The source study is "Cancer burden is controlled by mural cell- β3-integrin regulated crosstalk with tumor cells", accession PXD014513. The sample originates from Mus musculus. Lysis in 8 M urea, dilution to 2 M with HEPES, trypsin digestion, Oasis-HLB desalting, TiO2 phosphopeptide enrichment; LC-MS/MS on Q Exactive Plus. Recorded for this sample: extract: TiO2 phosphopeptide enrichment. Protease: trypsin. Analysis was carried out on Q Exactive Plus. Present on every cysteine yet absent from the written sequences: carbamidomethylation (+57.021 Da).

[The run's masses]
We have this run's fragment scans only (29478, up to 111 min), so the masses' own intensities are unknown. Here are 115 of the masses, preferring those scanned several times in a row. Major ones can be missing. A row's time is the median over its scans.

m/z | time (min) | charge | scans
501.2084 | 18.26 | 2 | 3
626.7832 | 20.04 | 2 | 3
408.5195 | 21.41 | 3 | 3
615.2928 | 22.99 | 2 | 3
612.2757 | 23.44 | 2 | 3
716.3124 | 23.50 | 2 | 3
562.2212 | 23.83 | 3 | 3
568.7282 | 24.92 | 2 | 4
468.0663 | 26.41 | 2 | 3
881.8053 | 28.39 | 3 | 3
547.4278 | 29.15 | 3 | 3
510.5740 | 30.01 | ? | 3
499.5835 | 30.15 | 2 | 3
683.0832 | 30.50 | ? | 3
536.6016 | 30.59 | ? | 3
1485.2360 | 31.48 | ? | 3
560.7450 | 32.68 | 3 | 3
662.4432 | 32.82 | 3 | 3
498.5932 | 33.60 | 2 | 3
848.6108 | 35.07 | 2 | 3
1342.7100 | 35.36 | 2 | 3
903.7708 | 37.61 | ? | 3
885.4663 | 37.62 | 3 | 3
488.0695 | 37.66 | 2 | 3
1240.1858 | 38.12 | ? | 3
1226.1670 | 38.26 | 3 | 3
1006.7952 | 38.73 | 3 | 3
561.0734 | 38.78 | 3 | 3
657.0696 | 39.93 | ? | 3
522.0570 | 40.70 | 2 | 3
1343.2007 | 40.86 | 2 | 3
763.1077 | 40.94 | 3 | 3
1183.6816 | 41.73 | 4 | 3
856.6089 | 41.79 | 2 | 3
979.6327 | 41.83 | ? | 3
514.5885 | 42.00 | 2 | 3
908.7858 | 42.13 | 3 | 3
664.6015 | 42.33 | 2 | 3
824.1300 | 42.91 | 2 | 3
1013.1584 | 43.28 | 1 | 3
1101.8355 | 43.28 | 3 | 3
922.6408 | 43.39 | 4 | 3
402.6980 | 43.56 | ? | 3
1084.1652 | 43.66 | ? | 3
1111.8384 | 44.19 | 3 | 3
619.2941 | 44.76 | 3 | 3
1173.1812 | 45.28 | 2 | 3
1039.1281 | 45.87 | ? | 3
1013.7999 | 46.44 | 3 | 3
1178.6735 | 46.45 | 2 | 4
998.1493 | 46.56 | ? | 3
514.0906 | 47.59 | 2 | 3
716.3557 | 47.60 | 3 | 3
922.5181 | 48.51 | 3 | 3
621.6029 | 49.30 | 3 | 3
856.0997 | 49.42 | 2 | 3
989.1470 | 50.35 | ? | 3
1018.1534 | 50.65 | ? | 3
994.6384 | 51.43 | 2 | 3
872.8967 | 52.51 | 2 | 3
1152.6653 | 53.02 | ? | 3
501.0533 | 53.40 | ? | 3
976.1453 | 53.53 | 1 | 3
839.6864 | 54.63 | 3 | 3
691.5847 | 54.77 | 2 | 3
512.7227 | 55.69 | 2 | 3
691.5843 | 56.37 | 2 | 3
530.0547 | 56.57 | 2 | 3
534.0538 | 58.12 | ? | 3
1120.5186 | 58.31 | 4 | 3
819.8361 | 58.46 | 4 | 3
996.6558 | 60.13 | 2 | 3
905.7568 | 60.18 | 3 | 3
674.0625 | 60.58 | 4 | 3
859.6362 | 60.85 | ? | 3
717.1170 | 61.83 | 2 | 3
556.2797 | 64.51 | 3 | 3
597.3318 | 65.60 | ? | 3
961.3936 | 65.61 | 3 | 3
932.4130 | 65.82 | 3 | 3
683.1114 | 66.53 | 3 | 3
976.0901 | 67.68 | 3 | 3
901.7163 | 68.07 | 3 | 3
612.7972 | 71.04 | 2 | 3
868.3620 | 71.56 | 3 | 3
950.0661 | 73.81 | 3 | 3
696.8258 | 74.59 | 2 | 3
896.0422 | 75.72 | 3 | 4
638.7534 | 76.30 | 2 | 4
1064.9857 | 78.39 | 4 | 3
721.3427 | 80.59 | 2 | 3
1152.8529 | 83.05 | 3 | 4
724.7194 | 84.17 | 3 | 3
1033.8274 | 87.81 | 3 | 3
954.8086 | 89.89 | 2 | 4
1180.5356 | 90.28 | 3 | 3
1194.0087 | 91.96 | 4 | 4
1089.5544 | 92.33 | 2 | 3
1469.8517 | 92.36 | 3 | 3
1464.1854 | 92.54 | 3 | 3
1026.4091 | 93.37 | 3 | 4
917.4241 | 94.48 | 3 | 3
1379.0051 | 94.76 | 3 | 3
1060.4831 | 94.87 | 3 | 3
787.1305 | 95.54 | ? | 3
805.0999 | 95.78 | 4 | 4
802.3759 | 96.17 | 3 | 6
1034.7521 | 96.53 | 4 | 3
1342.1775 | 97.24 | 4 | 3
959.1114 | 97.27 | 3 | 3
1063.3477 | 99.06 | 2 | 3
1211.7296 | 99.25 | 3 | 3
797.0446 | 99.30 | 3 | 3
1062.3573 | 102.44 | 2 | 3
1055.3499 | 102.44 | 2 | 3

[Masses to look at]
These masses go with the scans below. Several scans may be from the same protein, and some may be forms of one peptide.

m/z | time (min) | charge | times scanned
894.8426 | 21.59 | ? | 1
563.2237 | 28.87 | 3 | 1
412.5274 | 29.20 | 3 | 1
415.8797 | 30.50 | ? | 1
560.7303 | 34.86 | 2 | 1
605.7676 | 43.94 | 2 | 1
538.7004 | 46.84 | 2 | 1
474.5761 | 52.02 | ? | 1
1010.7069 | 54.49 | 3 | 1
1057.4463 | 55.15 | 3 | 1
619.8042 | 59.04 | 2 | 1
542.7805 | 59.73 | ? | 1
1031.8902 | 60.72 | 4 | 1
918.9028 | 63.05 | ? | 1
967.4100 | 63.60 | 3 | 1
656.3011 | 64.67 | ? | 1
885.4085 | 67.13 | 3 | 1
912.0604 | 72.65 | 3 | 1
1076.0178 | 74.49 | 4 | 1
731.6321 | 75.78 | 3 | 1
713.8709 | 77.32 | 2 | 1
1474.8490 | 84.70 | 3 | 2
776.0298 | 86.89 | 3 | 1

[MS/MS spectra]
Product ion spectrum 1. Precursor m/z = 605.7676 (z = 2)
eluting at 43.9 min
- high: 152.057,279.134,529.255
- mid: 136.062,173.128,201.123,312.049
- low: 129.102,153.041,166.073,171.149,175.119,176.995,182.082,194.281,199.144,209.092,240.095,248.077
Peak annotations: 175.119 y1 +R; 529.255 y4 +PPC; 201.123 b2 +SI; 173.128 a2
Best hit: SIVNTS(ph)PPCR
Reliability: 65%
Close rivals: SIVNT(ph)SPPCR - 15%
The doubt is over which residue is modified.
From: RNA-binding protein 33 (Rbm33, Q9CXK9), if the peptide is right

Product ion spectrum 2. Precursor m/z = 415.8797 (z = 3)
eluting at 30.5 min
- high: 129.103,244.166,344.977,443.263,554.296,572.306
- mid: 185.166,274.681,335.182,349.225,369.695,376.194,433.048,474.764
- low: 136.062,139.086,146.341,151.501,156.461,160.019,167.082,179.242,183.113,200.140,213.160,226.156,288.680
Peak annotations: 244.166 y2 +PK; 443.263 y4 +AQ; 572.306 y5 +E; 335.182 y6++ +P; 200.140 b2 +AK; 129.103 y1-H2O; 226.156 y2-H2O; 554.296 y5-H2O; 369.695 y7-H3PO4++; 474.764 y9-H3PO4++; 183.113 b2-NH3; 288.680 b6-H3PO4++
Best hit: AKPLS(ph)PEAQPK
Reliability: 99%
From: RNA-binding protein 33 (Rbm33, Q9CXK9)

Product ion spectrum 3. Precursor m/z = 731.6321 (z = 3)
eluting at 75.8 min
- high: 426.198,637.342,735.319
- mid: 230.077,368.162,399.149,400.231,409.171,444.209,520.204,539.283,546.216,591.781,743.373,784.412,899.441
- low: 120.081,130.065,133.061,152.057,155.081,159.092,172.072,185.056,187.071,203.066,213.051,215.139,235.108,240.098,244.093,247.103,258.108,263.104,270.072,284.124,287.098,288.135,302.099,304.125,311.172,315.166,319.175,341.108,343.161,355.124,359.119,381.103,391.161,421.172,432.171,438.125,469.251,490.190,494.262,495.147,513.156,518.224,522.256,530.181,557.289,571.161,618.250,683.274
Peak annotations: -
Best hit: no reliable match

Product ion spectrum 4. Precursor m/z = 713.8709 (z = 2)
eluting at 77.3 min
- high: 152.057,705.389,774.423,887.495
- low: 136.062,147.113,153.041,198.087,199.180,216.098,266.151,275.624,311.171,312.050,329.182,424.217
Peak annotations: 147.113 y1 +K; 424.217 y3 +NY; 705.389 y6 +PAL; 216.098 b2 +QS; 329.182 b3 +L; 774.423 y7-H3PO4; 887.495 y8-H3PO4; 198.087 b2-H2O; 311.171 b3-H2O
Best hit: QSLLLS(ph)PALNYK
Reliability: 99%
From: Prickle-like protein 1 (Prickle1, Q3U5C7)

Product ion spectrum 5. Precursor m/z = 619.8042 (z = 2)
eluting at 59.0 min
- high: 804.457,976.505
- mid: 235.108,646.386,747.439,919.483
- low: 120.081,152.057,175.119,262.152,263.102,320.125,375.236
Peak annotations: 175.119 y1 +R; 262.152 y2 +S; 375.236 y3 +I; 646.386 y6 +GTL; 747.439 y7 +T; 804.457 y8 +G; 919.483 y9 +D; 976.505 y10 +G; 263.102 b2 +DF; 320.125 b3 +G; 235.108 a2; 120.081 imm F
Best hit: DFGDGTGTLISR
Reliability: 99%
From: Melanocyte protein PMEL (Pmel, Q60696)

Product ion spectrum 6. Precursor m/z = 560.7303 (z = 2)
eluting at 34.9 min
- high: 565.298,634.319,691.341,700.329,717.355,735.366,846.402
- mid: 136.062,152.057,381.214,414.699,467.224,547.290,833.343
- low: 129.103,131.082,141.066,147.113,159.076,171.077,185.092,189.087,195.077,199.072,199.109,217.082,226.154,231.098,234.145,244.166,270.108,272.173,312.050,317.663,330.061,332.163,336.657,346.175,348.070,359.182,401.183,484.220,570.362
Peak annotations: 147.113 y1 +K; 234.145 y2 +S; 381.214 y3 +F; 565.298 y5 +PS; 833.343 y7 +TS(ph); 159.076 b2 +AS; 129.103 y1-H2O; 547.290 y5-H2O; 634.319 y6-H3PO4; 317.663 y6-H3PO4++; 735.366 y7-H3PO4; 141.066 b2-H2O; 270.108 b3-H2O; 131.082 a2; 185.092 internal PS; 189.087 internal SE-CO; 199.072 internal SE-H2O; 217.082 internal SE; 231.098 internal ET; 332.163 internal PSF
Best hit: ASETS(ph)PSFSK
Reliability: 99%
From: Ataxin-2 (Atxn2, O70305)

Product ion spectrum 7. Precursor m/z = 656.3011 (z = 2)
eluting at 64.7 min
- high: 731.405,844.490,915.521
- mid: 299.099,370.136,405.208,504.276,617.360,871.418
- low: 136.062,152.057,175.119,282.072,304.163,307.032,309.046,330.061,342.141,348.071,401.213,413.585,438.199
Peak annotations: 175.119 y1 +R; 304.163 y2 +E; 405.208 y3 +T; 504.276 y4 +V; 617.360 y5 +L; 731.405 y6 +N; 844.490 y7 +L; 915.521 y8 +A; 299.099 b3-H3PO4; 370.136 b4-H3PO4
Best hit: S(ph)DNALNLVTER
Reliability: 99%
From: Prickle-like protein 1 (Prickle1, Q3U5C7)

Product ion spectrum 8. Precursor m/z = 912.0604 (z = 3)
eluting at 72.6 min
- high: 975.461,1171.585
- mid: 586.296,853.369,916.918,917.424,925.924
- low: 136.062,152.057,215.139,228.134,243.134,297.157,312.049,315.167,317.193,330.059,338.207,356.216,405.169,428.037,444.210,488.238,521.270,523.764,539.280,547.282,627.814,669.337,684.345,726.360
Peak annotations: 317.193 y3 +AAR; 547.282 y5 +TE; 684.345 y6 +H; 975.461 y9 +GSF; 488.238 y9++; 1171.585 y11 +PV; 586.296 y11++; 243.134 b2 +EL; 356.216 b3 +L; 627.814 y12-H3PO4++; 338.207 b3-H2O; 539.280 b5-H3PO4; 215.139 a2; 228.134 internal LN
Best hit: ELLNS(ph)LGGESSGGTT(ph)PVGSFHTEAAR
Reliability: 25%
Close rivals: ELLNSLGGES(ph)SGGTT(ph)PVGSFHTEAAR - 20%; ELLNSLGGESS(ph)GGTT(ph)PVGSFHTEAAR - 20%; ELLNS(ph)LGGES(ph)SGGTTPVGSFHTEAAR - 5%
The doubt is over which residue is modified.
From: Rho guanine nucleotide exchange factor 11 (Arhgef11, Q68FM7), if the peptide is right

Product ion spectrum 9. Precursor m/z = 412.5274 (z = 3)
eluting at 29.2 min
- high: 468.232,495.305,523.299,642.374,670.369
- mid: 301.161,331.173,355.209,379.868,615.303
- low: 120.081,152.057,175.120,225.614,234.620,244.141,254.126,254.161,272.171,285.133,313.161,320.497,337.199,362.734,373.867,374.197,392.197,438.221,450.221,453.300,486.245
Peak annotations: 175.120 y1 +R; 254.161 b2 +RP; 355.209 b3 +T; 523.299 b5 +PA; 670.369 b6 +F; 244.141 y2-H3PO4; 331.173 y3-H3PO4; 468.232 y4-H3PO4; 234.620 y4-H3PO4++; 615.303 y5-H3PO4; 392.197 y7-H3PO4++; 337.199 b3-H2O; 495.305 a5; 642.374 a6; 379.868 p-H3PO4+++; 285.133 internal FH; 120.081 imm F
Best hit: RPTPAFHSS(ph)R
Reliability: 80%
Close rivals: RPTPAFHS(ph)SR - 20%
The doubt is over which residue is modified.
From: Microtubule-actin cross-linking factor 1, isoforms 1/2/3/4 (Macf1, Q9QXZ0)

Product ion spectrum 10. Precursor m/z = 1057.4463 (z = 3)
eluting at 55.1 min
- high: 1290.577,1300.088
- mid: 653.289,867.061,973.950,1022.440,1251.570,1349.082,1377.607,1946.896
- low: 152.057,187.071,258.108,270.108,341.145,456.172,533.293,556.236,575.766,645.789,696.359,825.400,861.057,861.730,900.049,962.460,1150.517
Peak annotations: 533.293 y5; 696.359 y6 +Y; 825.400 y7 +E; 962.460 y8 +H; 1150.517 y10 +GM; 575.766 y10++; 1349.082 y25++; 187.071 b2 +DA; 258.108 b3 +A; 1290.577 y12-H3PO4; 645.789 y12-H3PO4++; 1377.607 y13-H3PO4; 1946.896 y19-H3PO4; 973.950 y19-H3PO4++; 1251.570 y24-H3PO4++; 1300.088 y25-H3PO4++; 341.145 b4-H2O; 456.172 b5-H2O; 556.236 internal PSQQD; 653.289 internal PPSQQD
Best hit: DAATDPPSQQDPQGSSLSAS(ph)GMHEYGSIEK
Reliability: 80%
Close rivals: DAATDPPSQQDPQGSSLS(ph)ASGMHEYGSIEK - 5%
The doubt is over which residue is modified.
From: Membrane-associated transporter protein (Slc45a2, P58355)

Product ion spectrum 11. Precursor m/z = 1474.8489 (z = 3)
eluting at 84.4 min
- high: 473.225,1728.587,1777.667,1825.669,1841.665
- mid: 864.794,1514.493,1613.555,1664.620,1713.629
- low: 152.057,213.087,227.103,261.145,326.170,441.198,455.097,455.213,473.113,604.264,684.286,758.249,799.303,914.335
Peak annotations: -
Best hit: no reliable match

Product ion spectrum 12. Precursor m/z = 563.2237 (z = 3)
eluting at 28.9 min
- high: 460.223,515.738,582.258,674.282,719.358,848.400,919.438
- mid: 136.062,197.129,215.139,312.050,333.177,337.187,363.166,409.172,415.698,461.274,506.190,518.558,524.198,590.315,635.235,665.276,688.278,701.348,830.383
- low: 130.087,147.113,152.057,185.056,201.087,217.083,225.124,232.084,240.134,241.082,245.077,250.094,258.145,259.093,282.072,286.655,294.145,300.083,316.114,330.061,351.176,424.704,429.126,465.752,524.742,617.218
Peak annotations: 147.113 y1 +K; 333.177 y3 +GE; 461.274 y4 +K; 590.315 y5 +E; 719.358 y6 +E; 848.400 y7 +E; 424.704 y7++; 919.438 y8 +A; 460.223 y8++; 524.742 y9++ +E; 582.258 y10++ +D; 130.087 y1-NH3; 258.145 y2-H2O; 286.655 y5-H2O++; 701.348 y6-H2O; 351.176 y6-H2O++; 830.383 y7-H2O; 415.698 y7-H2O++; 515.738 y9-H2O++; 674.282 y12-H3PO4++; 225.124 b2-H2O; 215.139 a2; 201.087 internal EA; 217.083 internal DE-CO; 241.082 internal EE-H2O; 245.077 internal DE; 259.093 internal EE; 316.114 internal DEA
Best hit: EIS(ph)DDEAEEEKGEK
Reliability: 99%
From: Heat shock protein HSP 90-beta (Hsp90ab1, P11499)

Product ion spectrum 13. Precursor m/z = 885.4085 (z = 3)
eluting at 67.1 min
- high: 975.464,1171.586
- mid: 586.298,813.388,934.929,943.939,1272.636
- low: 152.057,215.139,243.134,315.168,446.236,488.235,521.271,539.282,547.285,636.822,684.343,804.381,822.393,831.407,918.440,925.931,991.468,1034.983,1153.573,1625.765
Peak annotations: 446.236 y4; 547.285 y5 +T; 684.343 y6 +H; 831.407 y7 +F; 918.440 y8 +S; 975.464 y9 +G; 488.235 y9++; 1171.586 y11 +PV; 586.298 y11++; 1272.636 y12 +T; 636.822 y12++; 243.134 b2 +EL; 1153.573 y11-H2O; 822.393 y17-H3PO4++; 943.939 y20-H3PO4++; 539.282 b5-H2O; 215.139 a2; 315.168 internal LNS
Best hit: ELLNSLGGES(ph)SGGTTPVGSFHTEAAR
Reliability: 45%
Close rivals: ELLNSLGGESS(ph)GGTTPVGSFHTEAAR - 40%
The doubt is over which residue is modified.
From: Rho guanine nucleotide exchange factor 11 (Arhgef11, Q68FM7)

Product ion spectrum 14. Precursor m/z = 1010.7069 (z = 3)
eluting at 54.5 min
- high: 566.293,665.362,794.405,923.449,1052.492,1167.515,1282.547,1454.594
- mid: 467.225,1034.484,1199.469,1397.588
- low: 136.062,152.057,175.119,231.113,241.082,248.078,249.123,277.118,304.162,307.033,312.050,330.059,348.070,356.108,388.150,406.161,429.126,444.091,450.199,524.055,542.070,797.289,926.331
Peak annotations: 175.119 y1 +R; 304.162 y2 +E; 467.225 y3 +Y; 566.293 y4 +V; 665.362 y5 +V; 794.405 y6 +E; 923.449 y7 +E; 1052.492 y8 +E; 1167.515 y9 +D; 1282.547 y10 +D; 1454.594 y12 +GD; 277.118 b2 +EF; 406.161 b3 +E; 450.199 y3-NH3; 1034.484 y8-H2O; 1199.469 y20-H3PO4++; 388.150 b3-H2O; 249.123 a2
Best hit: EFEEDS(ph)DEKEEEGDDDEEEVVYER
Reliability: 99%
From: 17S U2 SnRNP complex component HTATSF1 (Htatsf1, Q8BGC0)

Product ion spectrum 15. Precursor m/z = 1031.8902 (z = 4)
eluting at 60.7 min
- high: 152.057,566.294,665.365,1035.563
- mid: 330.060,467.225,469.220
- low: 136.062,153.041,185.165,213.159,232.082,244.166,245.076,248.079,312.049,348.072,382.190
Against scan 14, the neutral mass is about 1094.43 Da heavier. Recurring here: that scan's y3, y4 and y5.
Peak annotations: 467.225 y3 +YER; 566.294 y4 +V; 665.365 y5 +V; 213.159 b2 +VL; 185.165 a2
Best hit: VLDEEGS(ph)EREFEEDS(ph)DEKEEEGDDDEEEVVYER
Reliability: 60%
From: 17S U2 SnRNP complex component HTATSF1 (Htatsf1, Q8BGC0), if the peptide is right

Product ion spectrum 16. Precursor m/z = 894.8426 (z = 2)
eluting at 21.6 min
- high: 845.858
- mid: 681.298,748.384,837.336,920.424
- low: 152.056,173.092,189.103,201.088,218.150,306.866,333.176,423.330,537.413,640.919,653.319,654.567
Peak annotations: 218.150 y2 +AK; 333.176 y3 +D; 748.384 y7; 920.424 y9 +GD; 201.088 b2 +AE; 681.298 y14-H3PO4++; 173.092 a2; 845.858 p-H3PO4++
Best hit: AEEGGES(ph)EGDASEKDAK
Reliability: 90%
From: 17S U2 SnRNP complex component HTATSF1 (Htatsf1, Q8BGC0)

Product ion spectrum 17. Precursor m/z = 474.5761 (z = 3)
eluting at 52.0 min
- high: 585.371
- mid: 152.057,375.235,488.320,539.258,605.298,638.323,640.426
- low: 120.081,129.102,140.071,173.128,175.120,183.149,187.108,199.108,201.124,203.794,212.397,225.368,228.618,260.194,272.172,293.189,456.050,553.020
Peak annotations: 175.120 y1 +R; 375.235 y3 +SL; 488.320 y4 +I; 585.371 y5 +P; 293.189 y5++; 539.258 b5-H3PO4; 638.323 b6-H3PO4; 173.128 internal VT-CO; 199.108 internal TP; 201.124 internal VT
Best hit: SS(ph)RPEVTPISLR
Reliability: 50%
Close rivals: S(ph)SRPEVTPISLR - 50%
The doubt is over which residue is modified.
From: GAS2-like protein 1 (Gas2l1, Q8JZP9)

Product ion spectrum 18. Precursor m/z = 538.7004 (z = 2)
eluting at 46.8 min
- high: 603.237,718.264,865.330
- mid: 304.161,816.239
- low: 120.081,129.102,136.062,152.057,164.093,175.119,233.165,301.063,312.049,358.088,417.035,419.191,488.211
Peak annotations: 175.119 y1 +R; 304.161 y2 +E; 419.191 y3 +D; 816.239 y6 +DDS(ph); 488.211 y4-H3PO4; 603.237 y5-H3PO4; 718.264 y6-H3PO4; 865.330 y7-H3PO4; 233.165 a2; 120.081 imm F
Best hit: LFDDS(ph)DER
Reliability: 99%
From: 17S U2 SnRNP complex component HTATSF1 (Htatsf1, Q8BGC0)

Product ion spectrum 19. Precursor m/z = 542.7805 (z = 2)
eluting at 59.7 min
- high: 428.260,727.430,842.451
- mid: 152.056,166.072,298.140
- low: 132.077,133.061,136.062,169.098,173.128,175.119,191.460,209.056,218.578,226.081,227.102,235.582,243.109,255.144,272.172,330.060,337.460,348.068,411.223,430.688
Peak annotations: 175.119 y1 +R; 272.172 y2 +P; 428.260 y4 +GV; 727.430 y6 +WL; 842.451 y7 +D; 243.109 b2 +NQ; 255.144 y2-NH3; 226.081 b2-NH3
Best hit: NQDWLGVPR
Reliability: 99%
From: Melanocyte protein PMEL (Pmel, Q60696)

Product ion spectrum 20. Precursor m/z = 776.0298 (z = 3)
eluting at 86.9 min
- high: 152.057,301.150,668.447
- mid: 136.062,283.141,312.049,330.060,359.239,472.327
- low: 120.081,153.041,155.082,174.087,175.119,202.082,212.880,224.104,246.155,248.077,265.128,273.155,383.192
Peak annotations: 175.119 y1 +R; 246.155 y2 +A; 359.239 y3 +L; 472.327 y4 +I; 668.447 y6 +PV; 202.082 b2 +NS; 301.150 b3 +V; 283.141 b3-H2O; 174.087 a2; 273.155 a3; 155.082 internal PG; 383.192 internal DPGL
Best hit: NSVLSDPGLDS(ph)PQTS(ph)PVILAR
Reliability: 60%
Close rivals: NSVLS(ph)DPGLDSPQTS(ph)PVILAR - 15%; NSVLS(ph)DPGLDS(ph)PQTSPVILAR - 5%
The doubt is over which residue is modified.
From: Rho guanine nucleotide exchange factor 11 (Arhgef11, Q68FM7), if the peptide is right

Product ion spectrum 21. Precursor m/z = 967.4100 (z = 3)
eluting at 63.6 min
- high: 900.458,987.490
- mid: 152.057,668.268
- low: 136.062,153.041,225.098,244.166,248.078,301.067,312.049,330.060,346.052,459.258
Peak annotations: 244.166 y2 +PK; 459.258 y4 +SQ; 900.458 y8; 987.490 y9 +S; 225.098 b2 +SH; 668.268 b7-H3PO4
Best hit: SHSESAS(ph)PSALSSS(ph)PNNLSPTGWSQPK
Reliability: 20%
Close rivals: SHS(ph)ESASPSALSSS(ph)PNNLSPTGWSQPK - 5%; SHSES(ph)ASPSALSSS(ph)PNNLSPTGWSQPK - 5%
The doubt is over which residue is modified.
From: RAF proto-oncogene serine/threonine-protein kinase (Raf1, Q99N57), if the peptide is right

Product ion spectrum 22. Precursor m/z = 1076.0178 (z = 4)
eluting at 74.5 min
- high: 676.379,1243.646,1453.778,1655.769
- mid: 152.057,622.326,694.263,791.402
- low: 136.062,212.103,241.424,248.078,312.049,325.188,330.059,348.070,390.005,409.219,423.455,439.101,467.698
Peak annotations: -
Best hit: unknown

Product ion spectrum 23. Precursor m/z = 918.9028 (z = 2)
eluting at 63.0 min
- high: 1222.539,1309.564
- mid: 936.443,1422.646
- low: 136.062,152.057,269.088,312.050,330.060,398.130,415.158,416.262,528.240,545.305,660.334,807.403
Peak annotations: 416.262 y3 +QLR; 545.305 y4 +E; 660.334 y5 +D; 807.403 y6 +F; 936.443 y7 +E; 1222.539 y10 +GND; 1309.564 y11 +S; 1422.646 y12 +L; 415.158 b4; 528.240 b5 +L; 398.130 b4-NH3
Best hit: (ac)-SGNNLSGNDEFDEQLR
Reliability: 99%
From: 17S U2 SnRNP complex component HTATSF1 (Htatsf1, Q8BGC0)

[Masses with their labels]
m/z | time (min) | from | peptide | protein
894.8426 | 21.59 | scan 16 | AEEGGES(ph)EGDASEKDAK | Htatsf1
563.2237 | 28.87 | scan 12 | EIS(ph)DDEAEEEKGEK | Hsp90ab1
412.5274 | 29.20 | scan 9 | RPTPAFHSS(ph)R (site uncertain) | Macf1
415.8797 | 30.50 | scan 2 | AKPLS(ph)PEAQPK | Rbm33
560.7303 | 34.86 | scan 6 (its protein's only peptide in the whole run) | ASETS(ph)PSFSK | Atxn2 (rests on one peptide)
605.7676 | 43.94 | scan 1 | SIVNTS(ph)PPCR (uncertain) | Rbm33, if the peptide is right
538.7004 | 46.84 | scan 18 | LFDDS(ph)DER | Htatsf1
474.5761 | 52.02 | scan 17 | SS(ph)RPEVTPISLR (site uncertain) | Gas2l1
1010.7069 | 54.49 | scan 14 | EFEEDS(ph)DEKEEEGDDDEEEVVYER | Htatsf1
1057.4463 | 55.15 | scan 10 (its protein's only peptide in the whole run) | DAATDPPSQQDPQGSSLSAS(ph)GMHEYGSIEK (site uncertain) | Slc45a2 (rests on one peptide)
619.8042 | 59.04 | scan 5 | DFGDGTGTLISR | Pmel
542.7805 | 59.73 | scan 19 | NQDWLGVPR | Pmel
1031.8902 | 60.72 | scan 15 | VLDEEGS(ph)EREFEEDS(ph)DEKEEEGDDDEEEVVYER (uncertain) | Htatsf1, if the peptide is right
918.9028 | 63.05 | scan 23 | (ac)-SGNNLSGNDEFDEQLR | Htatsf1
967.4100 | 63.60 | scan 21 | SHSESAS(ph)PSALSSS(ph)PNNLSPTGWSQPK (only a guess) | Raf1, if the peptide is right
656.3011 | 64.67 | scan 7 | S(ph)DNALNLVTER | Prickle1
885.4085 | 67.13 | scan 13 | ELLNSLGGES(ph)SGGTTPVGSFHTEAAR (site uncertain) | Arhgef11
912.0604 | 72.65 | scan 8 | ELLNS(ph)LGGESSGGTT(ph)PVGSFHTEAAR (only a guess) | Arhgef11, if the peptide is right
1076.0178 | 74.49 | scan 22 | unassigned | -
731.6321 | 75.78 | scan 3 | unassigned | -
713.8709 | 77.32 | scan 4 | QSLLLS(ph)PALNYK | Prickle1
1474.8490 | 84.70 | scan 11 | unassigned | -
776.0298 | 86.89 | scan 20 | NSVLSDPGLDS(ph)PQTS(ph)PVILAR (uncertain) | Arhgef11, if the peptide is right

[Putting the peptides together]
- Scans 4 and 7: 2 peptides of Prickle-like protein 1 (Prickle1, Q3U5C7). These scans cover residues 348-359 and 684-694 of its 832 residues.
- Scans 5 and 19: 2 peptides of Melanocyte protein PMEL (Pmel, Q60696). These scans cover residues 28-36 and 260-271 of its 626 residues.
- Scans 14, 16, 18 and 23: 4 peptides of 17S U2 SnRNP complex component HTATSF1 (Htatsf1, Q8BGC0). These scans cover residues 2-17, 435-451, 616-639 and 720-727 of its 757 residues. Scan 15 may belong here too.